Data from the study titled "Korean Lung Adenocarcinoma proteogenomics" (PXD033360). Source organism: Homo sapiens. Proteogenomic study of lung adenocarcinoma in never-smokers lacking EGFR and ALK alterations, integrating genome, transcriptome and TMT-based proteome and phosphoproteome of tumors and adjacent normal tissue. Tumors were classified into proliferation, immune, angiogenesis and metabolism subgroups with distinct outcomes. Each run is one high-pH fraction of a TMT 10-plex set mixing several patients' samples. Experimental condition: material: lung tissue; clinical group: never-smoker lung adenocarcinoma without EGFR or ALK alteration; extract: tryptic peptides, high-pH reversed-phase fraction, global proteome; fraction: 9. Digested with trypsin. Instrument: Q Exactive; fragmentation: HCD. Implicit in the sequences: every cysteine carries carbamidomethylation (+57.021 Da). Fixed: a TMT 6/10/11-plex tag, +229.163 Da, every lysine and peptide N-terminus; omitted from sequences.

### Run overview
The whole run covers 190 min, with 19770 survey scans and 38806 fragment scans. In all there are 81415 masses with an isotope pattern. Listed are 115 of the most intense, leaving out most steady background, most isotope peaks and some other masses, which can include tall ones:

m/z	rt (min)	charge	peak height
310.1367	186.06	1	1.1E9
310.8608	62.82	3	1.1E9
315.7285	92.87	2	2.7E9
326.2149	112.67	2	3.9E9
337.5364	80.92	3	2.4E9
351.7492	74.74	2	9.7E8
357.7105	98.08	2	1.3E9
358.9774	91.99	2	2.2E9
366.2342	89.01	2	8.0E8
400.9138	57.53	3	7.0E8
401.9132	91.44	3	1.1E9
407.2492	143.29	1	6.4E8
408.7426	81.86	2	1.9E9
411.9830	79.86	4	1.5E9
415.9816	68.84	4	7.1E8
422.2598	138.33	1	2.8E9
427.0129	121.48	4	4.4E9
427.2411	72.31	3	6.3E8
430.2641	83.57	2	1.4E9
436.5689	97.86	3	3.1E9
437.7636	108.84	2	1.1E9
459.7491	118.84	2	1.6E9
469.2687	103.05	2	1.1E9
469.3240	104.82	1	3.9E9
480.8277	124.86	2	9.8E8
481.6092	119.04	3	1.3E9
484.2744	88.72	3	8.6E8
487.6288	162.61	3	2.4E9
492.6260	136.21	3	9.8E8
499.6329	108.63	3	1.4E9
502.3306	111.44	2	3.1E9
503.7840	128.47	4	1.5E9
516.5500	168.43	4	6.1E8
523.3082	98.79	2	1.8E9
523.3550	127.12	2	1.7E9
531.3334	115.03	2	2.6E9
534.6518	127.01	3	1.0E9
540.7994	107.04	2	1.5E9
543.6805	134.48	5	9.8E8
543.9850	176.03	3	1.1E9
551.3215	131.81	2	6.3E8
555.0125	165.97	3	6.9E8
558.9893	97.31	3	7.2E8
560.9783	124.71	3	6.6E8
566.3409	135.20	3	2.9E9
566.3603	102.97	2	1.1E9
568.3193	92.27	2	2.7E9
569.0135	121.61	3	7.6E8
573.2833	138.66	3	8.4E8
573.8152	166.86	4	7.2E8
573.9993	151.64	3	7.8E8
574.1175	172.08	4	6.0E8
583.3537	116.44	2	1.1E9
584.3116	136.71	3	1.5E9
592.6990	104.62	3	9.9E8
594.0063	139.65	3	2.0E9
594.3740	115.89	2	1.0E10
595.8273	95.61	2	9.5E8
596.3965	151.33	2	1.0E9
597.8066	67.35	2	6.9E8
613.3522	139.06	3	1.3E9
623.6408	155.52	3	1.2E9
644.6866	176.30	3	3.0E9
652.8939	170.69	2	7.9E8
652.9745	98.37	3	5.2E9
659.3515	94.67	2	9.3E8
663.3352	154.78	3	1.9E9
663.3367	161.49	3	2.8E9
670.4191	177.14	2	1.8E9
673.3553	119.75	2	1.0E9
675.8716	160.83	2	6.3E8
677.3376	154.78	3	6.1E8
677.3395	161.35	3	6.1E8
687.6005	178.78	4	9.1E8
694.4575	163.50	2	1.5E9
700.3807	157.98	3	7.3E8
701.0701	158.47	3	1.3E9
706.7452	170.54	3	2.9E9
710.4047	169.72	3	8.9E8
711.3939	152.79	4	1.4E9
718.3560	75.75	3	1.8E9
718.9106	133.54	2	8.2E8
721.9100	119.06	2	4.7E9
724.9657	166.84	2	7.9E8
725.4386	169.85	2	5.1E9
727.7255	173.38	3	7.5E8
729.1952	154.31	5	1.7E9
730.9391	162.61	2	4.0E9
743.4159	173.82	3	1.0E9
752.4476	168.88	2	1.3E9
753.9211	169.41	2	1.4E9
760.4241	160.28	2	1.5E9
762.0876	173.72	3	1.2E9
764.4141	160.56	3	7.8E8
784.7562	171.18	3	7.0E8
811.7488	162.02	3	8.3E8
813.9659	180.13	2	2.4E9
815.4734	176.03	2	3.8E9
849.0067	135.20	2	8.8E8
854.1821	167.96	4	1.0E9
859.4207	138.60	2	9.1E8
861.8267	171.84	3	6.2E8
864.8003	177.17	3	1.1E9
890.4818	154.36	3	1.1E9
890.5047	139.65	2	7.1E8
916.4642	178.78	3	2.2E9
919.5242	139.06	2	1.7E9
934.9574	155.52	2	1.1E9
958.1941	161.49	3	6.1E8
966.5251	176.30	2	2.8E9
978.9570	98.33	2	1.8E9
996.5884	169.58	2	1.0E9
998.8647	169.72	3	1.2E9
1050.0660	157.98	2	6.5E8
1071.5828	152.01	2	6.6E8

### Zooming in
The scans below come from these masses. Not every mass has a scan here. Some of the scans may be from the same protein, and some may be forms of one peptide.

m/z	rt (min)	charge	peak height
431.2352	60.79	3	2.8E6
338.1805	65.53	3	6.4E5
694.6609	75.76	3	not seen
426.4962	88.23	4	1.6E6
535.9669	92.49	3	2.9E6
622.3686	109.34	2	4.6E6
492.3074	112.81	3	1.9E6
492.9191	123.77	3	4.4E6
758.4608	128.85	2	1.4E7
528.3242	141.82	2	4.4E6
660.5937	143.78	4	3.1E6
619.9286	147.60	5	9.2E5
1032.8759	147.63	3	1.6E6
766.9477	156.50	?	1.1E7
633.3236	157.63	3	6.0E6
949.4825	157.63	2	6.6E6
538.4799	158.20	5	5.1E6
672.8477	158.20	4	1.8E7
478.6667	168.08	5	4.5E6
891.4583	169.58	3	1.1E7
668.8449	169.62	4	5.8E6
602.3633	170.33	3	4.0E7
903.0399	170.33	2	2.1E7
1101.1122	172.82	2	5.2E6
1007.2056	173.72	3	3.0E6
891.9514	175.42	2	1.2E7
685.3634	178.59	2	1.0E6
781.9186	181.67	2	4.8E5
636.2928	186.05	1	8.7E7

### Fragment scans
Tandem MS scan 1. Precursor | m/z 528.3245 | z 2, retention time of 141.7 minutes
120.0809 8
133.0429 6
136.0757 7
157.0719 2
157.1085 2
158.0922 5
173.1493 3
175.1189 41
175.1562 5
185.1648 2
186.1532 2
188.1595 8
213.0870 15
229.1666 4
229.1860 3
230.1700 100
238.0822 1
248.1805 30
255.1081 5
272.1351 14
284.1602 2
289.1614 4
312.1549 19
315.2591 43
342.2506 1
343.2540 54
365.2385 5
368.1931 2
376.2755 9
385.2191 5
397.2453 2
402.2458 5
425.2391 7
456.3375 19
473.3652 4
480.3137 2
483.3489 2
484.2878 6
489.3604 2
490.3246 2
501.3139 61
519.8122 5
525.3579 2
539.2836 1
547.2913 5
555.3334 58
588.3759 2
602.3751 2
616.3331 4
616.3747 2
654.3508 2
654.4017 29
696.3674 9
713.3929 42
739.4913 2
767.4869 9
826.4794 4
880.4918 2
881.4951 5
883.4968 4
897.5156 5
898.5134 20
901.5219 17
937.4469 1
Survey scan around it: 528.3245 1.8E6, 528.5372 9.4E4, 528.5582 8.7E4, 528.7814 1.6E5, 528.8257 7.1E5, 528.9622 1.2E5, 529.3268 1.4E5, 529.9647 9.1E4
Annotated peaks:
| m/z | ion |
|---|---|
| 157.11 | y1-H2O |
| 158.09 | y1-NH3 |
| 175.12 | y1 |
| 213.09 | int PD |
| 230.17 | cleaved tag |
| 272.14 | y2-NH3 |
| 289.16 | y2 |
| 312.15 | int PDV |
| 315.26 | a1 |
| 343.25 | b1 |
| 385.22 | y3-NH3 |
| 402.25 | y3 |
| 425.24 | int PDVL |
| 484.29 | y4-NH3 |
| 501.31 | y4 |
| 519.81 | p-NH3++ |
| 539.28 | int PDVLN |
| 555.33 | b3 |
| 654.40 | b4 |
| 696.37 | y6-NH3 |
| 713.39 | y6 |
| 739.49 | a5 |
| 767.49 | b5 |
Putative peptide: LPDVLNR
Confidence in the match: very high
Source protein: Bifunctional UDP-N-acetylglucosamine 2-epimerase/N-acetylmannosamine kinase (GNE, Q9Y223)

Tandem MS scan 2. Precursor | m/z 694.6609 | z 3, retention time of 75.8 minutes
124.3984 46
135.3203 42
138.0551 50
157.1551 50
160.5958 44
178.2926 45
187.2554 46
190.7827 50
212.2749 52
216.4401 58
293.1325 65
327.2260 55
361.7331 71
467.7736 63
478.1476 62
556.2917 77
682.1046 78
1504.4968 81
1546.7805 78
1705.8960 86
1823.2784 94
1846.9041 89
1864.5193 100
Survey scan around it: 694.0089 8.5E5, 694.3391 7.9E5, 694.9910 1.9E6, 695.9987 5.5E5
Annotated peaks: none
Putative peptide: unassigned

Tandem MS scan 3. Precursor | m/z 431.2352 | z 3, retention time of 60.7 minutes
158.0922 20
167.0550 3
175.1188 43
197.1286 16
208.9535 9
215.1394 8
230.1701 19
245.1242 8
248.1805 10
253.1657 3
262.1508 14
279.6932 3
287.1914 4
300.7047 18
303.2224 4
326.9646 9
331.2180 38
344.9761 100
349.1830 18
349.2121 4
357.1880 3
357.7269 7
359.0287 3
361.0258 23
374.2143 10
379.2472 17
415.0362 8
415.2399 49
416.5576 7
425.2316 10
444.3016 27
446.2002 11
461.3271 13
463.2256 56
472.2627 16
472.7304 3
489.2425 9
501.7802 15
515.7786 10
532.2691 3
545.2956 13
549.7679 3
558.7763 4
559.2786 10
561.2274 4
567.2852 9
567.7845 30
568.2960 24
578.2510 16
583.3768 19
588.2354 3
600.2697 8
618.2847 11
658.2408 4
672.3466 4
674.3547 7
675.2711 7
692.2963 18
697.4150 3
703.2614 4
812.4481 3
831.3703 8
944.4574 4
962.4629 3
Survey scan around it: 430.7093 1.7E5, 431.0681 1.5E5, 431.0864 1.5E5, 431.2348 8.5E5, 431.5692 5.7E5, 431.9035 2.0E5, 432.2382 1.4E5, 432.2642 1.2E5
Annotated peaks:
| m/z | ion |
|---|---|
| 158.09 | y1-NH3 |
| 175.12 | y1 |
| 230.17 | cleaved tag |
| 245.12 | y2-NH3 |
| 262.15 | y2 |
| 300.70 | b3++ |
| 303.22 | a1 |
| 331.22 | b1 |
| 349.18 | y3 |
| 349.21 | b4-NH3++ |
| 357.73 | b4++ |
| 415.24 | b5++ |
| 425.23 | p-H2O+++ |
| 444.30 | b2 |
| 446.20 | y4-NH3 |
| 463.23 | y4 |
| 472.26 | b6++ |
| 472.73 | y8-NH3++ |
| 515.78 | b7++ |
| 561.23 | y5-NH3 |
| 578.25 | y5 |
| 583.38 | b3-NH3 |
| 675.27 | y6-NH3 |
| 692.30 | y6 |
| 697.42 | b4-NH3 |
| 812.45 | b5-NH3 |
| 831.37 | y7-NH3 |
| 944.46 | y8-NH3 |
Putative peptide: TLRNDNSSR
Confidence in the match: high
Source protein: Unconventional myosin-Ic (MYO1C, O00159) (or a close relative)

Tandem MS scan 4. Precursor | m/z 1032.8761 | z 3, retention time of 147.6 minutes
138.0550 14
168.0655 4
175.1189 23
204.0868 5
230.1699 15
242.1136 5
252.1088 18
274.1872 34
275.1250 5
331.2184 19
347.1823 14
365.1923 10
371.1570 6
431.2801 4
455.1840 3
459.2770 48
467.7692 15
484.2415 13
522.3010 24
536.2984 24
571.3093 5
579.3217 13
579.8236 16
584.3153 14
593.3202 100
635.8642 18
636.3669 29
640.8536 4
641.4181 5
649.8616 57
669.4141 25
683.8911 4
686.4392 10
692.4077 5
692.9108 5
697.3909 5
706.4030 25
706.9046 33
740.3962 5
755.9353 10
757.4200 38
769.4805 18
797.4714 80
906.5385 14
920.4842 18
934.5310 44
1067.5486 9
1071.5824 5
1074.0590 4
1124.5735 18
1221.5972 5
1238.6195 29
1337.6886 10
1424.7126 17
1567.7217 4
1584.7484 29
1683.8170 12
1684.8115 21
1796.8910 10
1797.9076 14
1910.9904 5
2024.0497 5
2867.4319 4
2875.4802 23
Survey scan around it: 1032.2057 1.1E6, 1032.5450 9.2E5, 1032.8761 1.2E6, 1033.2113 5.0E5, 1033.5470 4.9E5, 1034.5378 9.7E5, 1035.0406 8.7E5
Annotated peaks:
| m/z | ion |
|---|---|
| 175.12 | y1 |
| 230.17 | cleaved tag |
| 242.11 | int PGS |
| 252.11 | int HN |
| 274.19 | y2 |
| 275.13 | int HH |
| 331.22 | b1 |
| 365.19 | int HNL |
| 431.28 | a2 |
| 459.28 | b2 |
| 467.77 | b6++ |
| 484.24 | int PGSIE |
| 536.30 | b7++ |
| 584.32 | b8-H2O++ |
| 593.32 | b8++ |
| 640.85 | b9-H2O++ |
| 641.42 | a4 |
| 649.86 | b9++ |
| 669.41 | b4 |
| 706.40 | b10++ |
| 706.90 | b10++ 13C |
| 740.40 | y7-NH3 |
| 755.94 | b11++ |
| 757.42 | y7 |
| 769.48 | a5 |
| 797.47 | b5 |
| 906.54 | a6 |
| 920.48 | y8 |
| 934.53 | b6 |
| 1067.55 | y9 |
| 1071.58 | b7 |
| 1124.57 | y10 |
| 1221.60 | y11-NH3 |
| 1238.62 | y11 |
| 1337.69 | y12 |
| 1424.71 | y13 |
| 1567.72 | y14-NH3 |
| 1584.75 | y14 |
| 1683.82 | y15 |
| 1684.81 | y15 13C |
| 1796.89 | y16 |
| 1797.91 | y16 13C |
Putative peptide: TQPLQHHNLLVCSVNGFYPGSIEVR isolated at M+2
Confidence in the match: very high
Source protein: HLA class II histocompatibility antigen, DR beta 4 chain (HLA-DRB4, P13762)

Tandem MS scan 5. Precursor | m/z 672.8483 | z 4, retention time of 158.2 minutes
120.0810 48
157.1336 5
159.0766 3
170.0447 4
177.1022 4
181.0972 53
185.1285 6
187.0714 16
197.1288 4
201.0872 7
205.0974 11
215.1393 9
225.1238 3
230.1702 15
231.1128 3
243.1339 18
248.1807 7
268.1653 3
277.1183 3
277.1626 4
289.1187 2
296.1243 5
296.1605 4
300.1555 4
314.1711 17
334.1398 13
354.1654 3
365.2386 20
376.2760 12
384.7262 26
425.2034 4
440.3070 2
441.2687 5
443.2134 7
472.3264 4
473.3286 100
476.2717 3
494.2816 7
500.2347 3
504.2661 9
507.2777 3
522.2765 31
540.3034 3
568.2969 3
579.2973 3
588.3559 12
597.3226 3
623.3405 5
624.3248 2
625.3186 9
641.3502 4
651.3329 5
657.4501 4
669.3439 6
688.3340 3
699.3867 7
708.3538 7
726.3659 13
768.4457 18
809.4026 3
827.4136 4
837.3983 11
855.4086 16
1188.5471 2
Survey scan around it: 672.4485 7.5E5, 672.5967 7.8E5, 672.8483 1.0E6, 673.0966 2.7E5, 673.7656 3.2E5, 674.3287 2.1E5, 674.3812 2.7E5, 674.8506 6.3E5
Annotated peaks:
| m/z | ion |
|---|---|
| 120.08 | imm(F) |
| 157.13 | int AI-CO |
| 159.08 | int GE-CO |
| 177.10 | int FG-CO |
| 185.13 | int AI |
| 187.07 | int GE |
| 201.09 | int EA |
| 205.10 | int FG |
| 215.14 | int EI-CO |
| 225.12 | int EI-H2O |
| 230.17 | cleaved tag |
| 243.13 | int EI |
| 277.12 | int EF |
| 296.16 | int IEA-H2O |
| 300.16 | int GEI |
| 314.17 | int IEA |
| 334.14 | int FGE |
| 376.28 | y1 |
| 443.21 | int EIEA |
| 473.33 | y2 |
| 494.28 | a2 |
| 504.27 | b2-H2O |
| 522.28 | b2 |
| 588.36 | y3 |
| 641.35 | a3 |
| 651.33 | b3-H2O |
| 669.34 | b3 |
| 708.35 | b4-H2O |
| 726.37 | b4 |
| 768.45 | y5-CH4SO |
| 827.41 | a5 |
| 837.40 | b5-H2O |
| 855.41 | b5 |
| 1188.55 | b8 |
Putative peptide: EYFGEFGEIEAIELPM[+15.9949]DPK
Confidence in the match: high
Source protein: Heterogeneous nuclear ribonucleoprotein A/B (HNRNPAB, Q99729)

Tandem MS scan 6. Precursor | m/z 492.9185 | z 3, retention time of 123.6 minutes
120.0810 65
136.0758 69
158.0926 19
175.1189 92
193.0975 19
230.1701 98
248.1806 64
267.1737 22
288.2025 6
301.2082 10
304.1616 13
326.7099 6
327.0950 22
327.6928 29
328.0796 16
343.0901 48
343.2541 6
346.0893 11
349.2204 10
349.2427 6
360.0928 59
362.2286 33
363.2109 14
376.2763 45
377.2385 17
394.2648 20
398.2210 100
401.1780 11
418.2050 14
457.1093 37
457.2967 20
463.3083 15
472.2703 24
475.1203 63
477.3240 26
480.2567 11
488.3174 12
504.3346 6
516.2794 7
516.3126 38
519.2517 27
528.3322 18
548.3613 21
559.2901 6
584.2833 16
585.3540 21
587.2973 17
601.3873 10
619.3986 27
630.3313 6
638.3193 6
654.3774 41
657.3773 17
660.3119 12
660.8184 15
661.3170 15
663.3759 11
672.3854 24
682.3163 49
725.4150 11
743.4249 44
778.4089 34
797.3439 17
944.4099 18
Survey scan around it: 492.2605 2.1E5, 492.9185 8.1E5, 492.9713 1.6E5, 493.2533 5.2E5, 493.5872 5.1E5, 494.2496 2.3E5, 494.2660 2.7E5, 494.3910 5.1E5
Annotated peaks:
| m/z | ion |
|---|---|
| 120.08 | imm(F) |
| 136.08 | imm(Y) |
| 158.09 | y1-NH3 |
| 175.12 | y1 |
| 230.17 | cleaved tag |
| 267.17 | b2++ |
| 304.16 | y2 |
| 349.24 | a1 |
| 377.24 | b1 |
| 398.22 | b4++ |
| 401.18 | y3-NH3 |
| 418.21 | y3 |
| 516.31 | b2-NH3 |
| 519.25 | y4 |
| 587.30 | b7++ |
| 663.38 | b3-NH3 |
| 682.32 | y5 |
| 778.41 | b4-NH3 |
| 797.34 | y6 |
| 944.41 | y7 |
Putative peptide: FRFDYTNER
Confidence in the match: very high
Source protein: DNA-directed RNA polymerase II subunit RPB1 (POLR2A, P24928)

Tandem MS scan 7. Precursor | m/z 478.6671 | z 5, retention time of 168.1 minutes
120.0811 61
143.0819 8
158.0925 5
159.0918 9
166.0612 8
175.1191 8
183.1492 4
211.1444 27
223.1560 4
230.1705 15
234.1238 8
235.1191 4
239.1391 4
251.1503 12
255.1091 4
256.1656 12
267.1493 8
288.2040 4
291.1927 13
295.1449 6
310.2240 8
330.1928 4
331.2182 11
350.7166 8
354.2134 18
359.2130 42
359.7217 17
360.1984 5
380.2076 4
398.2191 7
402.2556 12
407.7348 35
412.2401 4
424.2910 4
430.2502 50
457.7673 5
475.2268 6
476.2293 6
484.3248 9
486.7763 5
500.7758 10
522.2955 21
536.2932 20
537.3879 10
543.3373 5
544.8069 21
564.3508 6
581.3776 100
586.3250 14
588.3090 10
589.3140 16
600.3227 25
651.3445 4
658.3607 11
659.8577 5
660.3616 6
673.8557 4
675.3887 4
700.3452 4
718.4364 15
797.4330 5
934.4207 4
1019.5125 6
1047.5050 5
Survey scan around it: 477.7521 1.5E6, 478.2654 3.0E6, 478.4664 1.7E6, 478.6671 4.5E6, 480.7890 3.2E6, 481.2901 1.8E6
Annotated peaks:
| m/z | ion |
|---|---|
| 120.08 | imm(F) |
| 158.09 | y1-NH3 |
| 159.09 | imm(W) |
| 175.12 | y1 |
| 230.17 | cleaved tag |
| 288.20 | y2 |
| 331.22 | a1 |
| 359.21 | b1 |
| 398.22 | int FIH |
| 402.26 | a2 |
| 407.73 | b5++ |
| 412.24 | b2-H2O |
| 430.25 | b2 |
| 484.32 | y4-CH4SO |
| 500.78 | b6++ |
| 536.29 | b7++ |
| 543.34 | b3 |
| 581.38 | y5-CH4SO |
| 600.32 | b8++ |
| 658.36 | b4 |
| 673.86 | b9++ |
| 718.44 | y6-CH4SO |
| 797.43 | b5-NH3 |
Putative peptide: EALDRWAQFFIHPLM[+15.9949]IR isolated at M+1
Confidence in the match: high
Lower-ranked matches: EALDRWAQFFIHP[+15.9949]LMIR isolated at M+1 - very low
Source protein: Nardilysin (NRDC, O43847)

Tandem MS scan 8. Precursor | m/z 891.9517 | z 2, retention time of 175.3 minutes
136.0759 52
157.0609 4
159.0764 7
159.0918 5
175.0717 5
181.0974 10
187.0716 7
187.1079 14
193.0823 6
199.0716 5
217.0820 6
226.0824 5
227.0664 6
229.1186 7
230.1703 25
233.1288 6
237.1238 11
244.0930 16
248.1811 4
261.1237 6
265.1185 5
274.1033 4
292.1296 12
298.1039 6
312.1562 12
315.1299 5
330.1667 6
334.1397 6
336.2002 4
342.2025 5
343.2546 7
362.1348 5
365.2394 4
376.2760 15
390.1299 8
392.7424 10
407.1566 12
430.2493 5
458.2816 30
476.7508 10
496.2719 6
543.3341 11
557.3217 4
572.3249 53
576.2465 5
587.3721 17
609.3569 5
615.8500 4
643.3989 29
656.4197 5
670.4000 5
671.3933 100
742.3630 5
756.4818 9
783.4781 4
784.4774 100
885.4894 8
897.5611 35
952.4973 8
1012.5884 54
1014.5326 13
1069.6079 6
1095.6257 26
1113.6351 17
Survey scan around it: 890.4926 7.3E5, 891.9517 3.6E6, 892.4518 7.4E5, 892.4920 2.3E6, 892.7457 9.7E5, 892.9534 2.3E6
Annotated peaks:
| m/z | ion |
|---|---|
| 136.08 | imm(Y) |
| 159.08 | int AS |
| 175.07 | y2-H2O |
| 187.07 | int DA |
| 193.08 | y2 |
| 199.07 | int DT-H2O |
| 217.08 | int DT |
| 229.12 | int LD |
| 230.17 | cleaved tag |
| 237.12 | int TY-CO |
| 244.09 | int QD |
| 265.12 | int TY |
| 274.10 | int DAS |
| 292.13 | int YQ |
| 312.16 | int LDT-H2O |
| 315.13 | int QDA |
| 330.17 | int LDT |
| 342.20 | int LLD |
| 343.25 | b1 |
| 407.16 | int YQD |
| 458.28 | b2 |
| 572.32 | b3 |
| 643.40 | a4 |
| 671.39 | b4 |
| 756.48 | a5 |
| 784.48 | b5 |
| 897.56 | b6 |
| 1012.59 | b7 |
| 1095.63 | b8-H2O |
| 1113.64 | b8 |
Putative peptide: LDNVLLDTYQDASS
Confidence in the match: very high
Source protein: O-phosphoseryl-tRNA(Sec) selenium transferase (SEPSECS, Q9HD40)

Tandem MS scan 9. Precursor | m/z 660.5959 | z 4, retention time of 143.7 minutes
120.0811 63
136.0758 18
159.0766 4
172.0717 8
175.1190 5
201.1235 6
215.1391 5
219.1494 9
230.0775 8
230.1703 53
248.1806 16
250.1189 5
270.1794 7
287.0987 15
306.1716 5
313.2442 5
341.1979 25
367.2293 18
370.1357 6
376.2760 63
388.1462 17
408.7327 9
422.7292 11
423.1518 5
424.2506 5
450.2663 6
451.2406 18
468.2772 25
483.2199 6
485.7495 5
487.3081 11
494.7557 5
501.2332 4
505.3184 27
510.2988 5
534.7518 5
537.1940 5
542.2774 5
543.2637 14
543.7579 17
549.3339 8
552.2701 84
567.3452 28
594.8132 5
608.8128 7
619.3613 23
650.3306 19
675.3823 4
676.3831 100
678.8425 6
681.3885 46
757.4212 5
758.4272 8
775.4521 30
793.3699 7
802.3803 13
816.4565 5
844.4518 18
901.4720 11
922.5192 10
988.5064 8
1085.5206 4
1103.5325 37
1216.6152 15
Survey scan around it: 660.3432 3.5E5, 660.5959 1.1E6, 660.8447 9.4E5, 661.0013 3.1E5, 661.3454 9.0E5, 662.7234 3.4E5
Annotated peaks:
| m/z | ion |
|---|---|
| 120.08 | imm(F) |
| 136.08 | imm(Y) |
| 159.08 | int TG |
| 172.07 | int GN |
| 201.12 | int TV |
| 215.14 | int LT |
| 230.08 | int GGD |
| 230.17 | cleaved tag |
| 287.10 | int GGGD |
| 341.20 | b4++ |
| 367.23 | b1 |
| 376.28 | y1 |
| 422.73 | b5++ |
| 423.15 | int YGSD |
| 450.27 | b2-H2O |
| 451.24 | b6++ |
| 468.28 | b2 |
| 485.75 | b7-H2O++ |
| 487.31 | y2-H2O |
| 494.76 | b7++ |
| 505.32 | y2 |
| 543.26 | b8-H2O++ |
| 543.76 | b8-NH3++ |
| 549.33 | b3-H2O |
| 552.27 | b8++ |
| 567.35 | b3 |
| 608.81 | b9++ |
| 619.36 | y3 |
| 650.33 | b10-H2O++ |
| 676.38 | y4 |
| 678.84 | b11-H2O++ |
| 681.39 | b4 |
| 758.43 | y5-NH3 |
| 775.45 | y5 |
| 793.37 | b14-H2O++ |
| 802.38 | b14++ |
| 816.46 | a5 |
| 844.45 | b5 |
| 901.47 | b6 |
| 922.52 | y6 |
| 988.51 | b7 |
| 1085.52 | b8-H2O |
| 1103.53 | b8 |
| 1216.62 | b9 |
Putative peptide: HTVNYGSDLTGGGDLFVGNEK isolated at M+1
Confidence in the match: very high
Source protein: Keratin, type I cytoskeletal 20 (KRT20, P35900) (or a close relative)

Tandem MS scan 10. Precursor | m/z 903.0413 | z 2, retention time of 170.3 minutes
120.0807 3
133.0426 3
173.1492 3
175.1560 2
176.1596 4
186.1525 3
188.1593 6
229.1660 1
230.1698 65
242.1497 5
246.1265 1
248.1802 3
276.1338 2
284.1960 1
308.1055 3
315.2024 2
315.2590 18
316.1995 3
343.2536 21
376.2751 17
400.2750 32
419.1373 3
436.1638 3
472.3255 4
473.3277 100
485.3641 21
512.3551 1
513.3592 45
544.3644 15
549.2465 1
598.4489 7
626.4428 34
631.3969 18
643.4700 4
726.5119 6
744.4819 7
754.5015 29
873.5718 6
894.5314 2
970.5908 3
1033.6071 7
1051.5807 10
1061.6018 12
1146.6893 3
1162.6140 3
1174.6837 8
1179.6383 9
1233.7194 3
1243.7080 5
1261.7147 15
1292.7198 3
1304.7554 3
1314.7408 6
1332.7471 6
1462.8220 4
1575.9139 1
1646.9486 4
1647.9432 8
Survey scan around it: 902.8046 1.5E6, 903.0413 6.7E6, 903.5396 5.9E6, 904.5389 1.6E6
Annotated peaks:
| m/z | ion |
|---|---|
| 120.08 | imm(F) |
| 133.04 | imm(C(cam)) |
| 230.17 | cleaved tag |
| 242.15 | int IQ |
| 276.13 | int QF |
| 284.20 | int GLI |
| 308.11 | int FC |
| 315.26 | a1 |
| 343.25 | b1 |
| 376.28 | y1 |
| 400.28 | b2 |
| 436.16 | int QFC |
| 473.33 | y2 |
| 485.36 | a3 |
| 513.36 | b3 |
| 544.36 | y3 |
| 549.25 | int IQFC |
| 598.45 | a4 |
| 626.44 | b4 |
| 631.40 | y4 |
| 744.48 | y5 |
| 754.50 | b5 |
| 894.53 | p-NH3++ |
| 1033.61 | a7 |
| 1051.58 | y7 |
| 1061.60 | b7 |
| 1146.69 | a8 |
| 1162.61 | y8-NH3 |
| 1174.68 | b8 |
| 1179.64 | y8 |
| 1233.72 | a9 |
| 1243.71 | b9-H2O |
| 1261.71 | b9 |
| 1292.72 | y9 |
| 1304.76 | a10 |
| 1314.74 | b10-H2O |
| 1332.75 | b10 |
| 1462.82 | y11 |
Putative peptide: IGLIQFCLSAPK
Confidence in the match: very high
Source protein: T-complex protein 1 subunit delta (CCT4, P50991)

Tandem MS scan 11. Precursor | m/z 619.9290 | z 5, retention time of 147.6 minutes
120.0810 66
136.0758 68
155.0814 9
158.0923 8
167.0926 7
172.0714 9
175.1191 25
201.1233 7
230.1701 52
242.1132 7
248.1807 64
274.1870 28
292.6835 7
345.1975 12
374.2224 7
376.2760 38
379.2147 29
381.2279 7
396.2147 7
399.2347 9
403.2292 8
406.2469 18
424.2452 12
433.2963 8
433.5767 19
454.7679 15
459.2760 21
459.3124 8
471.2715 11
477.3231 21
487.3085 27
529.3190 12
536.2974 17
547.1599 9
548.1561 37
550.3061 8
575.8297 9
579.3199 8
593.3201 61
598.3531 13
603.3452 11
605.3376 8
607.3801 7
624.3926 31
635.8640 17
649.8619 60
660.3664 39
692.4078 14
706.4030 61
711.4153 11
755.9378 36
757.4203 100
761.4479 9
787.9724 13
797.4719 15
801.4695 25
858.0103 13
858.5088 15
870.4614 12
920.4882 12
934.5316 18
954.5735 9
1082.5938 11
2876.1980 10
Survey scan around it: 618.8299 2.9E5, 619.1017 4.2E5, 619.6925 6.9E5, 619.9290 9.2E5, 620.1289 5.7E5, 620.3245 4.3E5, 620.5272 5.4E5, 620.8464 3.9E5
Annotated peaks:
| m/z | ion |
|---|---|
| 120.08 | imm(F) |
| 136.08 | imm(Y) |
| 155.08 | int PG |
| 158.09 | y1-NH3 |
| 172.07 | int NG |
| 175.12 | y1 |
| 201.12 | int SI |
| 230.17 | cleaved tag |
| 242.11 | int PGS |
| 274.19 | y2 |
| 379.21 | y7++ |
| 403.23 | y3 |
| 433.58 | b9+++ |
| 459.28 | b2 |
| 471.27 | b10+++ |
| 536.30 | b7++ |
| 593.32 | b8++ |
| 603.35 | y5 |
| 649.86 | b9++ |
| 660.37 | y6 |
| 706.40 | b10++ |
| 755.94 | b11++ |
| 757.42 | y7 |
| 797.47 | b5 |
| 870.46 | b13-H2O++ |
| 920.49 | y8 |
| 934.53 | b6 |
Putative peptide: TQPLQHHNLLVCSVNGFYPGSIEVR isolated at M+1
Confidence in the match: high
Source protein: HLA class II histocompatibility antigen, DR beta 4 chain (HLA-DRB4, P13762)

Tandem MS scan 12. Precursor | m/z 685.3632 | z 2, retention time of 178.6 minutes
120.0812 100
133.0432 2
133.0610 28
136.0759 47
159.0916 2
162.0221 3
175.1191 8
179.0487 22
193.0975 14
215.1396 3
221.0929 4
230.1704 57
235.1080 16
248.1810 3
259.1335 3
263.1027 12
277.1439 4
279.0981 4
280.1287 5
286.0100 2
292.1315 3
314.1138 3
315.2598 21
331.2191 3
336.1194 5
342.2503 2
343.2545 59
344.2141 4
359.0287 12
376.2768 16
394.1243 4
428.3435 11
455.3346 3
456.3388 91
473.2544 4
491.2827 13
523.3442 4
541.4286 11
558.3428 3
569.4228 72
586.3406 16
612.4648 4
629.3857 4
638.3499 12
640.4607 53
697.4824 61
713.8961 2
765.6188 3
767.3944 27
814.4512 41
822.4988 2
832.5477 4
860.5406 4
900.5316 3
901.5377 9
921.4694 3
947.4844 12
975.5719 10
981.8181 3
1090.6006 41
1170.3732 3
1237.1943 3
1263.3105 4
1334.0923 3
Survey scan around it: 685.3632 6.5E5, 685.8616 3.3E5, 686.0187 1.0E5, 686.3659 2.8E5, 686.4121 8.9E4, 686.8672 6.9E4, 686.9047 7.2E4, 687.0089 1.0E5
Annotated peaks:
| m/z | ion |
|---|---|
| 120.08 | imm(F) |
| 133.06 | y1 |
| 136.08 | imm(Y) |
| 193.10 | int GY-CO |
| 221.09 | int GY |
| 230.17 | cleaved tag |
| 263.10 | y2-NH3 |
| 279.10 | int YD |
| 280.13 | y2 |
| 292.13 | int AGY |
| 315.26 | a1 |
| 336.12 | int GYD |
| 343.25 | b1 |
| 394.12 | int YDD |
| 428.34 | a2 |
| 456.34 | b2 |
| 541.43 | a3 |
| 569.42 | b3 |
| 612.46 | a4 |
| 640.46 | b4 |
| 697.48 | b5 |
| 832.55 | a6 |
| 860.54 | b6 |
| 975.57 | b7 |
| 1090.60 | b8 |
Putative peptide: LLLAGYDDFN
Confidence in the match: very high
Source protein: Guanine nucleotide-binding protein G(I)/G(S)/G(T) subunit beta-2 (GNB2, P62879) (or a close relative)

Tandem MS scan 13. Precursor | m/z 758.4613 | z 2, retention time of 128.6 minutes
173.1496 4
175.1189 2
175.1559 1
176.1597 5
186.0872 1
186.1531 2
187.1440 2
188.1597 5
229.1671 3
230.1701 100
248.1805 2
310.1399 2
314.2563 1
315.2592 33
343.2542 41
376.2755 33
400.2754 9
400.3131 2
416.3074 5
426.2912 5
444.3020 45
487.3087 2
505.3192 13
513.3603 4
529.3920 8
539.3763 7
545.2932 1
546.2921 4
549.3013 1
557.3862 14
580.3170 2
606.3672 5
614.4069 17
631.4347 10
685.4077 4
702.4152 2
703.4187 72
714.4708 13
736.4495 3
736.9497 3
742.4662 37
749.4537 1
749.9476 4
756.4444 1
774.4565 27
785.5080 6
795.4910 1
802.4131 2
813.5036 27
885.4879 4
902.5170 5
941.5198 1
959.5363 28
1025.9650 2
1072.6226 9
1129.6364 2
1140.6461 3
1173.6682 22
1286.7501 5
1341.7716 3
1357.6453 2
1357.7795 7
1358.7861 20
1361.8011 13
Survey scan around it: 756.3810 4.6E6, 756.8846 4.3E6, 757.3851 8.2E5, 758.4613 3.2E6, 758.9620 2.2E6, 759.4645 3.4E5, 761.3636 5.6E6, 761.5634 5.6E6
Annotated peaks:
| m/z | ion |
|---|---|
| 186.09 | int GQ |
| 230.17 | cleaved tag |
| 315.26 | a1 |
| 343.25 | b1 |
| 376.28 | y1 |
| 416.31 | a2 |
| 426.29 | b2-H2O |
| 444.30 | b2 |
| 487.31 | y2-H2O |
| 505.32 | y2 |
| 529.39 | a3 |
| 539.38 | b3-H2O |
| 557.39 | b3 |
| 606.37 | y3 |
| 614.41 | b4 |
| 685.41 | y4-H2O |
| 703.42 | y4 |
| 714.47 | a5 |
| 742.47 | b5 |
| 749.45 | p-H2O++ |
| 749.95 | p-NH3++ |
| 756.44 | y5-H2O |
| 774.46 | y5 |
| 785.51 | a6 |
| 795.49 | b6-H2O |
| 813.50 | b6 |
| 885.49 | y6-NH3 |
| 902.52 | y6 |
| 941.52 | y7-H2O |
| 959.54 | y7 |
| 1072.62 | y8 |
| 1140.65 | b9 |
| 1173.67 | y9 |
Putative peptide: ITIGQAPTEK
Confidence in the match: very high
Source protein: C-1-tetrahydrofolate synthase, cytoplasmic (MTHFD1, P11586)

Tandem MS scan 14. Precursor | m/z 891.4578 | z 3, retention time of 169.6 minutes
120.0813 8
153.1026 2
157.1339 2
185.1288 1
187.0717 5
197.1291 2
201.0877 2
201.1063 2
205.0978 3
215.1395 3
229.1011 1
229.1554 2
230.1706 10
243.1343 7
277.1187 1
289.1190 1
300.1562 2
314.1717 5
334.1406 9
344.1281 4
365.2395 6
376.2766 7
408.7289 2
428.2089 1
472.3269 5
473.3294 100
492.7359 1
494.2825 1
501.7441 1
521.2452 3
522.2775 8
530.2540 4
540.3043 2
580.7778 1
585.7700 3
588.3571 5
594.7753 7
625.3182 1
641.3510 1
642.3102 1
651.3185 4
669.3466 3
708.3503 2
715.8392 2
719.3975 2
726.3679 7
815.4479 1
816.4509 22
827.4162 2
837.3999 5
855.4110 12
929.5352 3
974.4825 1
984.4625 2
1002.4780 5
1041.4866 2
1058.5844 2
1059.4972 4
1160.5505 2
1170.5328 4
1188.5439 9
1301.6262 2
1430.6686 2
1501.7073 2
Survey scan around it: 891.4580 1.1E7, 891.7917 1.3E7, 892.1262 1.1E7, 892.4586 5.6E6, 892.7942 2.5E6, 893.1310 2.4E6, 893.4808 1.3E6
Relative to scan 5, this peptide measures about 16.01 Da lighter. Shared peaks include that scan's b2, b3, b4, b5, b8, y1, y2 and y3.
Annotated peaks:
| m/z | ion |
|---|---|
| 120.08 | imm(F) |
| 157.13 | int AI-CO |
| 185.13 | int AI |
| 187.07 | int GE |
| 201.09 | int EA |
| 201.11 | int PM-CO |
| 205.10 | int FG |
| 215.14 | int EI-CO |
| 229.10 | int PM |
| 230.17 | cleaved tag |
| 243.13 | int EI |
| 277.12 | int EF |
| 300.16 | int GEI |
| 314.17 | int IEA |
| 334.14 | int FGE |
| 344.13 | int PMD |
| 376.28 | y1 |
| 408.73 | y5++ |
| 473.33 | y2 |
| 494.28 | a2 |
| 522.28 | b2 |
| 588.36 | y3 |
| 641.35 | a3 |
| 669.35 | b3 |
| 708.35 | b4-H2O |
| 719.40 | y4 |
| 726.37 | b4 |
| 816.45 | y5 |
| 827.42 | a5 |
| 837.40 | b5-H2O |
| 855.41 | b5 |
| 929.54 | y6 |
| 974.48 | a6 |
| 984.46 | b6-H2O |
| 1002.48 | b6 |
| 1041.49 | b7-H2O |
| 1058.58 | y7 |
| 1059.50 | b7 |
| 1160.55 | a8 |
| 1170.53 | b8-H2O |
| 1188.54 | b8 |
| 1301.63 | b9 |
| 1430.67 | b10 |
| 1501.71 | b11 |
Putative peptide: EYFGEFGEIEAIELPMDPK
Confidence in the match: very high
Source protein: Heterogeneous nuclear ribonucleoprotein A/B (HNRNPAB, Q99729)

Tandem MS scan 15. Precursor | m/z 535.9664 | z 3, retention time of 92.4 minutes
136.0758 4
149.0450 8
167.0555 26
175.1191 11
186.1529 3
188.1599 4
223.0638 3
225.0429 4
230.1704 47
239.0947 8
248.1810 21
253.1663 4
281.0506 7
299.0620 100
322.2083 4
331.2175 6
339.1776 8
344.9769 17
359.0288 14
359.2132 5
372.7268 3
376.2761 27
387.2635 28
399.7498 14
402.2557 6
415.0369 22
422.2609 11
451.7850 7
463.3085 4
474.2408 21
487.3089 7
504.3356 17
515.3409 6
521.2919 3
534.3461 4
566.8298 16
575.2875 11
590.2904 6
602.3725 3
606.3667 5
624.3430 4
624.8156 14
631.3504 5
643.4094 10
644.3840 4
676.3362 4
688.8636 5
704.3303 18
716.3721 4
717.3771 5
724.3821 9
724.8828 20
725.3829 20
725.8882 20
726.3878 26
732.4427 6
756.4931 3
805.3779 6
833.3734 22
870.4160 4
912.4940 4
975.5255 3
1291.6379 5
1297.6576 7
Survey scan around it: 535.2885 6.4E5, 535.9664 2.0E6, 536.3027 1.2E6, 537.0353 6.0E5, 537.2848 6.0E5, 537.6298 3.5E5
Annotated peaks:
| m/z | ion |
|---|---|
| 230.17 | cleaved tag |
| 322.21 | y3-NH3++ |
| 331.22 | a1 |
| 359.21 | b1 |
| 376.28 | y1 |
| 387.26 | y4++ |
| 451.79 | y5++ |
| 474.24 | b2 |
| 487.31 | y2-NH3 |
| 504.34 | y2 |
| 566.83 | y7++ |
| 575.29 | b3 |
| 624.34 | y8++ |
| 643.41 | y3-NH3 |
| 676.34 | a4 |
| 704.33 | b4 |
| 756.49 | y4-NH3 |
| 805.38 | a5 |
| 833.37 | b5 |
Putative peptide: EDTEELRQK
Confidence in the match: very high
Source protein: G patch domain-containing protein 8 (GPATCH8, Q9UKJ3)

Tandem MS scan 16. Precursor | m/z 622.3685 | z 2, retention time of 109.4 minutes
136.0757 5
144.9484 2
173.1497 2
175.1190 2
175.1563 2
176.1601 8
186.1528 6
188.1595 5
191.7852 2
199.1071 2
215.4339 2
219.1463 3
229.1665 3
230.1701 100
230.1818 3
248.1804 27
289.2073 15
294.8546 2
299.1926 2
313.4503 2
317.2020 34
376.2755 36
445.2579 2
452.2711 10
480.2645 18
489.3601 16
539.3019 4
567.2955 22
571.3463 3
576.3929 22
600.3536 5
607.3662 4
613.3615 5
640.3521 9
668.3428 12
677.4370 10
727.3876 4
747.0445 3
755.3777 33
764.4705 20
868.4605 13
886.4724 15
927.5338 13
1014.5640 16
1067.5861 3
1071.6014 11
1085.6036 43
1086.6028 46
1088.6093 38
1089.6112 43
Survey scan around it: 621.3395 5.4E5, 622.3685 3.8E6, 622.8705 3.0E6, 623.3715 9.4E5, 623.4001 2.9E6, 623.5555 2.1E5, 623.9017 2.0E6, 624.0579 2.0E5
Annotated peaks:
| m/z | ion |
|---|---|
| 136.08 | imm(Y) |
| 230.17 | cleaved tag |
| 289.21 | a1 |
| 317.20 | b1 |
| 376.28 | y1 |
| 452.27 | a2 |
| 480.26 | b2 |
| 489.36 | y2 |
| 539.30 | a3 |
| 567.30 | b3 |
| 576.39 | y3 |
| 613.36 | p-H2O++ |
| 640.35 | a4 |
| 668.34 | b4 |
| 677.44 | y4 |
| 755.38 | b5 |
| 764.47 | y5 |
| 868.46 | b6 |
| 927.53 | y6 |
Putative peptide: SYSTSLK
Confidence in the match: very high
Source protein: Immunoglobulin heavy variable 2-26 (IGHV2-26, A0A0B4J1V2)

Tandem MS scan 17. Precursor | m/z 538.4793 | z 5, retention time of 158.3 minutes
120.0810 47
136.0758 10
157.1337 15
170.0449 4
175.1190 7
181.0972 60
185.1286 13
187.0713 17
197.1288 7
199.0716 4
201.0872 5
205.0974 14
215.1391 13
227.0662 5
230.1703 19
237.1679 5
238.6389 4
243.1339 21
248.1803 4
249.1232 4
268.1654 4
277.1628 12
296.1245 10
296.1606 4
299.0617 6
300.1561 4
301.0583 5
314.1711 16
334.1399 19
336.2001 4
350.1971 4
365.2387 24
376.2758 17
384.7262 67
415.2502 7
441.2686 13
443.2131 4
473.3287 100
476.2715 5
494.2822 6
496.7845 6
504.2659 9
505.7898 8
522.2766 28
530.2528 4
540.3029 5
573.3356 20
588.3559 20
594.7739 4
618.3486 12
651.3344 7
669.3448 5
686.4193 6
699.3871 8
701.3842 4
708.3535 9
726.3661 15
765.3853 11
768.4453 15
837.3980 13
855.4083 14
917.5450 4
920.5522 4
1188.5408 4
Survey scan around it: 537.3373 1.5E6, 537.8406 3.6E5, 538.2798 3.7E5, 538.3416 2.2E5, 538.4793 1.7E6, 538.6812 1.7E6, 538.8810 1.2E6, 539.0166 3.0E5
The same neutral mass as scan 5, in a different charge state and at about the same time. Shared peaks include scan 5's b2, b3, b4, b5, b8, y1, y2 and y3.
Annotated peaks:
| m/z | ion |
|---|---|
| 120.08 | imm(F) |
| 136.08 | imm(Y) |
| 230.17 | cleaved tag |
| 237.17 | y2++ |
| 296.16 | int IEA-H2O |
| 300.16 | int GEI |
| 314.17 | int IEA |
| 334.14 | int FGE |
| 376.28 | y1 |
| 443.21 | int EIEA |
| 473.33 | y2 |
| 494.28 | a2 |
| 504.27 | b2-H2O |
| 522.28 | b2 |
| 588.36 | y3 |
| 651.33 | b3-H2O |
| 669.34 | b3 |
| 708.35 | b4-H2O |
| 726.37 | b4 |
| 768.45 | y5-CH4SO |
| 837.40 | b5-H2O |
| 855.41 | b5 |
| 1188.54 | b8 |
Putative peptide: EYFGEFGEIEAIELPM[+15.9949]DPK
Confidence in the match: high
Source protein: Heterogeneous nuclear ribonucleoprotein A/B (HNRNPAB, Q99729)

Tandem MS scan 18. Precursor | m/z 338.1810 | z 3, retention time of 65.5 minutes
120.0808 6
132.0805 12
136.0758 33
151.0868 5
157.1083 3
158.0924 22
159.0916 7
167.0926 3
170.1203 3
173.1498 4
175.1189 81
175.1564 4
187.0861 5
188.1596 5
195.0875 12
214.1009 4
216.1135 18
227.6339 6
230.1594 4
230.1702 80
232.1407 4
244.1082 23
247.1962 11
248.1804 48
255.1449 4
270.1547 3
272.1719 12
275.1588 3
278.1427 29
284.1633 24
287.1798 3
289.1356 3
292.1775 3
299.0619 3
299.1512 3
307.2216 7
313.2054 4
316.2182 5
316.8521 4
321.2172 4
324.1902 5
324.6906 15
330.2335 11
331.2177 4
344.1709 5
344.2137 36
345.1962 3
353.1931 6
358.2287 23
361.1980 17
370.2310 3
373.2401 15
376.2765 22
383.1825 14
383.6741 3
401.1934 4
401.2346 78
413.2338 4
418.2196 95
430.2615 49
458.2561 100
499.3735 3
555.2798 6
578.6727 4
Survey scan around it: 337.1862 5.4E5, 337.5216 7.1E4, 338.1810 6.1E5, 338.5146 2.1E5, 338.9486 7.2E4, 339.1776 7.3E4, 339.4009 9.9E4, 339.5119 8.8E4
Annotated peaks:
| m/z | ion |
|---|---|
| 157.11 | y1-H2O |
| 158.09 | y1-NH3 |
| 159.09 | imm(W) |
| 167.09 | int GH-CO |
| 175.12 | y1 |
| 195.09 | int GH |
| 216.11 | int GW-CO |
| 230.17 | cleaved tag |
| 244.11 | int GW |
| 278.14 | y4++ |
| 316.22 | a1 |
| 344.17 | y2-NH3 |
| 344.21 | b1 |
| 361.20 | y2 |
| 373.24 | a2 |
| 401.19 | y3-NH3 |
| 401.23 | b2 |
| 418.22 | y3 |
| 430.26 | a3 |
| 458.26 | b3 |
| 555.28 | y4 |
Putative peptide: NGGHGWR
Confidence in the match: very high
Source protein: Nephronectin (NPNT, Q6UXI9)

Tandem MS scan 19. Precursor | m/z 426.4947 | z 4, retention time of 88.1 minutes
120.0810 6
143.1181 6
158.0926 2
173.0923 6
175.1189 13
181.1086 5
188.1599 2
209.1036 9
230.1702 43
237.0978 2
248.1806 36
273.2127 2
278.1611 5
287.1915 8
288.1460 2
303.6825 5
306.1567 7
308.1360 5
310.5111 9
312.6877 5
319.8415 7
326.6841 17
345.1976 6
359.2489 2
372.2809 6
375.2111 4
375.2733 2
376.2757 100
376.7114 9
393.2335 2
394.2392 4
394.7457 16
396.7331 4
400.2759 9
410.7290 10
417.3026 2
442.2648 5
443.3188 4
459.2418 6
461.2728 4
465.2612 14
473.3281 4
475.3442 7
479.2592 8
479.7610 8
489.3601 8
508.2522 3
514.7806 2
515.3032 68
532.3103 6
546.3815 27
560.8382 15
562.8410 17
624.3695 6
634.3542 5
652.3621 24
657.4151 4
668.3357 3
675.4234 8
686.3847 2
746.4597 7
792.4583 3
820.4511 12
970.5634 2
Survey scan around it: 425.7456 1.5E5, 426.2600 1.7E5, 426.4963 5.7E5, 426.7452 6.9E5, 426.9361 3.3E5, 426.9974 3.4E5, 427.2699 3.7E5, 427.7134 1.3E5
Annotated peaks:
| m/z | ion |
|---|---|
| 181.11 | int AH-CO |
| 209.10 | int AH |
| 230.17 | cleaved tag |
| 287.19 | b1 |
| 306.16 | int HPA |
| 319.84 | b7+++ |
| 326.68 | b4++ |
| 359.25 | y1-NH3 |
| 372.28 | a2 |
| 375.21 | b5++ |
| 376.28 | y1 |
| 400.28 | b2 |
| 410.73 | b6++ |
| 442.26 | y6++ |
| 479.26 | b7++ |
| 479.76 | b7++ 13C |
| 489.36 | y2 |
| 514.78 | b8++ |
| 515.30 | b3 |
| 546.38 | y3 |
| 624.37 | a4 |
| 634.35 | b4-H2O |
| 652.36 | b4 |
| 657.42 | y4-H2O |
| 675.42 | y4 |
| 746.46 | y5 |
| 792.46 | a6 |
| 820.45 | b6 |
Putative peptide: GIDHPAHAEGIK
Confidence in the match: very high
Source protein: Sterile alpha motif domain-containing protein 12 (SAMD12, Q8N8I0)

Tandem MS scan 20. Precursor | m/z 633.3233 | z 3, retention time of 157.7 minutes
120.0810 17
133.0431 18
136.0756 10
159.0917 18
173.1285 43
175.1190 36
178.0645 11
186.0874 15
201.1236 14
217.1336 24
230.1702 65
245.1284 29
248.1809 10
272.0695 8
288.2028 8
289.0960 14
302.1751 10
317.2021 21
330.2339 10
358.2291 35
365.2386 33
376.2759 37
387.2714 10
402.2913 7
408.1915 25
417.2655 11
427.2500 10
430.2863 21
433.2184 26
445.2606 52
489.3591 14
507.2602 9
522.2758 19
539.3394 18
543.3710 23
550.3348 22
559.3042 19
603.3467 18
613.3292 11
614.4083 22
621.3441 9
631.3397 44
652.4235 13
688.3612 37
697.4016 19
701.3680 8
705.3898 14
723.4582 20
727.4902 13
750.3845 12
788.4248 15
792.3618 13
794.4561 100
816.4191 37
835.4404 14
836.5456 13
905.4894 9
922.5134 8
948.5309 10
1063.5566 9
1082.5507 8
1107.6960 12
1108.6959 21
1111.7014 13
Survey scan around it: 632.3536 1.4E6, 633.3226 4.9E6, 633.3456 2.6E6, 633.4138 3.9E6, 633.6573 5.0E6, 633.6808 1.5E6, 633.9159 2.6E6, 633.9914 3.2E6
Annotated peaks:
| m/z | ion |
|---|---|
| 120.08 | imm(F) |
| 133.04 | imm(C(cam)) |
| 136.08 | imm(Y) |
| 159.09 | imm(W) |
| 175.12 | y1 |
| 186.09 | int GQ |
| 217.13 | int PF-CO |
| 230.17 | cleaved tag |
| 245.13 | int PF |
| 288.20 | y2 |
| 289.10 | int QC |
| 330.23 | a1 |
| 358.23 | b1 |
| 387.27 | y3 |
| 408.19 | int PFY |
| 417.27 | a2 |
| 427.25 | b2-H2O |
| 445.26 | b2 |
| 507.26 | int PFYV |
| 550.33 | y4 |
| 603.35 | a3 |
| 613.33 | b3-H2O |
| 631.34 | b3 |
| 688.36 | b4 |
| 697.40 | y5 |
| 788.42 | a5 |
| 794.46 | y6 |
| 816.42 | b5 |
| 905.49 | y7-NH3 |
| 922.51 | y7 |
| 1082.55 | y8 |
Putative peptide: QSWGQCQPFYVLR
Confidence in the match: very high
Source protein: a variant or close relative of Nephronectin (NPNT, Q6UXI9)

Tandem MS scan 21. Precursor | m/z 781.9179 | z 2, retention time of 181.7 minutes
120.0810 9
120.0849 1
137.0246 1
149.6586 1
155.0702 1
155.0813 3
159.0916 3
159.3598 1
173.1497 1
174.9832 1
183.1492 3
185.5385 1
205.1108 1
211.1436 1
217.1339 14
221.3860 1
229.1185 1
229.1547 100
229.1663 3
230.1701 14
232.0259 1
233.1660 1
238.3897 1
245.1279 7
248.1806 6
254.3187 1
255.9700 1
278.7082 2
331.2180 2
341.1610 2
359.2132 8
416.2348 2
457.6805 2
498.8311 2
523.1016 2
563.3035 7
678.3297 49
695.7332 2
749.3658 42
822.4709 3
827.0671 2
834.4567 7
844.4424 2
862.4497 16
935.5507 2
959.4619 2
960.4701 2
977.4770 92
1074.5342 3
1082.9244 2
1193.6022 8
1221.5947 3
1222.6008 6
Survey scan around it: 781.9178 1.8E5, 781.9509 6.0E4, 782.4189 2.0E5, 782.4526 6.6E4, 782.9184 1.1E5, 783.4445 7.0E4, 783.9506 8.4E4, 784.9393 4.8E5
Annotated peaks:
| m/z | ion |
|---|---|
| 120.08 | imm(F) |
| 211.14 | y2-H2O |
| 217.13 | int PF-CO |
| 229.12 | int LD |
| 229.15 | y2 |
| 230.17 | cleaved tag |
| 245.13 | int PF |
| 331.22 | a1 |
| 359.21 | b1 |
| 416.23 | b2 |
| 563.30 | b3 |
| 678.33 | b4 |
| 749.37 | b5 |
| 834.46 | a6 |
| 844.44 | b6-H2O |
| 862.45 | b6 |
| 959.46 | b7-H2O |
| 960.47 | b7-H2O 13C |
| 977.48 | b7 |
| 1074.53 | b8 |
| 1193.60 | a9 |
| 1221.59 | b9 |
Putative peptide: EGFDALDPFIPI
Confidence in the match: very high
Source protein: Small ribosomal subunit protein mS29 (DAP3, P51398)

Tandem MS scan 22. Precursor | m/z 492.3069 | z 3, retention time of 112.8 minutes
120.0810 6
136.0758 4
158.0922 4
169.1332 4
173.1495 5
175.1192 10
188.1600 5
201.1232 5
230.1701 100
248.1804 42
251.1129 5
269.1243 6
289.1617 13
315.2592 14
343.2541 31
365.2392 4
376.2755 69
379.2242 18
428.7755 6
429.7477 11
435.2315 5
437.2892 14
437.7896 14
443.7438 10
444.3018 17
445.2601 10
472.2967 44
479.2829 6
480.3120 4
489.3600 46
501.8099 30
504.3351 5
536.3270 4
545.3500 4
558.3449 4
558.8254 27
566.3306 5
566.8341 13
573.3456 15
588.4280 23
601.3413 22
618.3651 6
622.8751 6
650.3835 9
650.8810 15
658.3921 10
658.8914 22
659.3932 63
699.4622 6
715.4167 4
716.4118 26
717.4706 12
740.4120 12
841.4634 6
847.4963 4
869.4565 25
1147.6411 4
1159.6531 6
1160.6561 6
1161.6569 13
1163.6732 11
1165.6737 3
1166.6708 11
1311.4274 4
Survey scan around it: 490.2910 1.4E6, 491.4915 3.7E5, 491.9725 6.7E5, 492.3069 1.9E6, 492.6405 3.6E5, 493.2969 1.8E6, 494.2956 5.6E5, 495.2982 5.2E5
Annotated peaks:
| m/z | ion |
|---|---|
| 230.17 | cleaved tag |
| 315.26 | a1 |
| 343.25 | b1 |
| 376.28 | y1 |
| 379.22 | b4++ |
| 428.78 | y5-NH3++ |
| 435.23 | b5-NH3++ |
| 437.29 | y5++ |
| 437.79 | y5++ 13C |
| 443.74 | b5++ |
| 444.30 | a2 |
| 472.30 | b2 |
| 489.36 | y2 |
| 501.81 | y6++ |
| 566.33 | y7++ |
| 566.83 | y7++ 13C |
| 573.35 | a3 |
| 588.43 | y3 |
| 601.34 | b3 |
| 699.46 | y4-H2O |
| 717.47 | y4 |
| 740.41 | b4-NH3 |
| 869.46 | b5-NH3 |
Putative peptide: LEEREVLK isolated at M+1
Confidence in the match: very high
Source protein: Bifunctional methylenetetrahydrofolate dehydrogenase/cyclohydrolase, mitochondrial (MTHFD2, P13995)

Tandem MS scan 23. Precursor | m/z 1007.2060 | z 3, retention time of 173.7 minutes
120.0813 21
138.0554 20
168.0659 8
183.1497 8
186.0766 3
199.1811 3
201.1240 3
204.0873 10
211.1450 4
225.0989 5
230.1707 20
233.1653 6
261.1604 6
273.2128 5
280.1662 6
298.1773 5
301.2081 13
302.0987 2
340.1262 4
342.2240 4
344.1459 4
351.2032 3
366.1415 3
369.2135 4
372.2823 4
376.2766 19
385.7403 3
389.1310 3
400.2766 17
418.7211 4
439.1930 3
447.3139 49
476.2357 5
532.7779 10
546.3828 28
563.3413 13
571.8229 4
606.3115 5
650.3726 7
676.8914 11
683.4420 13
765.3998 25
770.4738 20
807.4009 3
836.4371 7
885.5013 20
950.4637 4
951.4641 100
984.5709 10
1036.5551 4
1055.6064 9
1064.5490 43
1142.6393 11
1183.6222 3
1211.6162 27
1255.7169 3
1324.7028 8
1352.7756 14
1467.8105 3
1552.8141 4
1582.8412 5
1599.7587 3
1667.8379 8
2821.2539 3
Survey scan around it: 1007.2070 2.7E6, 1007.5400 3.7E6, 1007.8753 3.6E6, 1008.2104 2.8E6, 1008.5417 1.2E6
Annotated peaks:
| m/z | ion |
|---|---|
| 120.08 | imm(F) |
| 183.15 | int PL-CO |
| 201.12 | int LS |
| 211.15 | int PL |
| 225.10 | int SH |
| 230.17 | cleaved tag |
| 233.17 | int IF-CO |
| 261.16 | int IF |
| 273.21 | a1 |
| 280.17 | int PLS-H2O |
| 298.18 | int PLS |
| 301.21 | b1 |
| 302.10 | int DAD |
| 340.13 | int DSH |
| 342.22 | y4++ |
| 344.15 | int LDD |
| 369.21 | int PLSA |
| 372.28 | a2 |
| 376.28 | y1 |
| 385.74 | y5++ |
| 389.13 | int SDAD |
| 400.28 | b2 |
| 439.19 | int VDSH |
| 447.31 | y2 |
| 546.38 | y3 |
| 563.34 | b3 |
| 571.82 | y9++ |
| 650.37 | b4 |
| 676.89 | y11++ |
| 683.44 | y4 |
| 765.40 | b5 |
| 770.47 | y5 |
| 836.44 | b6 |
| 885.50 | y6 |
| 951.46 | b7 |
| 984.57 | y7 |
| 1036.56 | a8 |
| 1055.61 | y8 |
| 1064.55 | b8 |
| 1142.64 | y9 |
| 1183.62 | a9 |
| 1211.62 | b9 |
| 1255.72 | y10 |
| 1324.70 | b10 |
| 1352.78 | y11 |
| 1467.81 | y12 |
| 1552.81 | b12 |
| 1582.84 | y13 |
| 1667.84 | b13 |
Putative peptide: AVYSDADIFLLDDPLSAVDSHVAK
Confidence in the match: very high
Source protein: ATP-binding cassette sub-family C member 3 (ABCC3, O15438)

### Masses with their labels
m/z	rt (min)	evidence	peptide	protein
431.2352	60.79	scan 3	TLRNDNSSR	MYO1C (or a close relative)
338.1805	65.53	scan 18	NGGHGWR	NPNT
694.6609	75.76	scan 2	not assigned	-
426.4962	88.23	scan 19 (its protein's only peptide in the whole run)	GIDHPAHAEGIK	SAMD12 (rests on one peptide)
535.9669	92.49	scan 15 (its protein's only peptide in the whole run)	EDTEELRQK	GPATCH8 (rests on one peptide)
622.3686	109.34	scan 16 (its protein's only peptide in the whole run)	SYSTSLK	IGHV2-26 (rests on one peptide)
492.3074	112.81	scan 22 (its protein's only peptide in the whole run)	LEEREVLK isolated at M+1	MTHFD2 (rests on one peptide)
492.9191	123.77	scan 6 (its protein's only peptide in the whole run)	FRFDYTNER	POLR2A (rests on one peptide)
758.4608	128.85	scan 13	ITIGQAPTEK	MTHFD1
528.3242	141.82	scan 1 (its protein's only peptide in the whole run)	LPDVLNR	GNE (rests on one peptide)
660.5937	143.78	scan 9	HTVNYGSDLTGGGDLFVGNEK isolated at M+1	KRT20 (or a close relative)
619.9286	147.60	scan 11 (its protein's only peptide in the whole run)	TQPLQHHNLLVCSVNGFYPGSIEVR isolated at M+1	HLA-DRB4 (rests on one peptide)
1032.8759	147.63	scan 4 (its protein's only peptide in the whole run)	TQPLQHHNLLVCSVNGFYPGSIEVR isolated at M+2	HLA-DRB4 (rests on one peptide)
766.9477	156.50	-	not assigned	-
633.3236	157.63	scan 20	QSWGQCQPFYVLR	a variant or close relative of NPNT
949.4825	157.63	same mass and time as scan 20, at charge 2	QSWGQCQPFYVLR	a variant or close relative of NPNT
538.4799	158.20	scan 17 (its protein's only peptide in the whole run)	EYFGEFGEIEAIELPM[+15.9949]DPK	HNRNPAB (rests on one peptide)
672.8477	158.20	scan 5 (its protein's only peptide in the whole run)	EYFGEFGEIEAIELPM[+15.9949]DPK	HNRNPAB (rests on one peptide)
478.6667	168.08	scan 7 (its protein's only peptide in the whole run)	EALDRWAQFFIHPLM[+15.9949]IR isolated at M+1 (site uncertain)	NRDC (rests on one peptide)
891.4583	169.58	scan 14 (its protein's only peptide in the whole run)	EYFGEFGEIEAIELPMDPK	HNRNPAB (rests on one peptide)
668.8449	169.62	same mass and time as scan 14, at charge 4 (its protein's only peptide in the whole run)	EYFGEFGEIEAIELPMDPK	HNRNPAB (rests on one peptide)
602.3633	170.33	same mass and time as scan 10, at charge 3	IGLIQFCLSAPK	CCT4
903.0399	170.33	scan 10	IGLIQFCLSAPK	CCT4
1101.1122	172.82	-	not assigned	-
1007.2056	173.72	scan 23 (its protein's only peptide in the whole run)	AVYSDADIFLLDDPLSAVDSHVAK	ABCC3 (rests on one peptide)
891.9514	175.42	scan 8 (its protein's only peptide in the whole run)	LDNVLLDTYQDASS	SEPSECS (rests on one peptide)
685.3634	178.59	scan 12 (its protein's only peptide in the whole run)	LLLAGYDDFN	GNB2 (or a close relative) (rests on one peptide)
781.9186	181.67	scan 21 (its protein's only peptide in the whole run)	EGFDALDPFIPI	DAP3 (rests on one peptide)
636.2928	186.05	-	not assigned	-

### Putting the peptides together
- Scans 18 and 20: 2 peptides of Nephronectin (NPNT, Q6UXI9) or of its close relatives.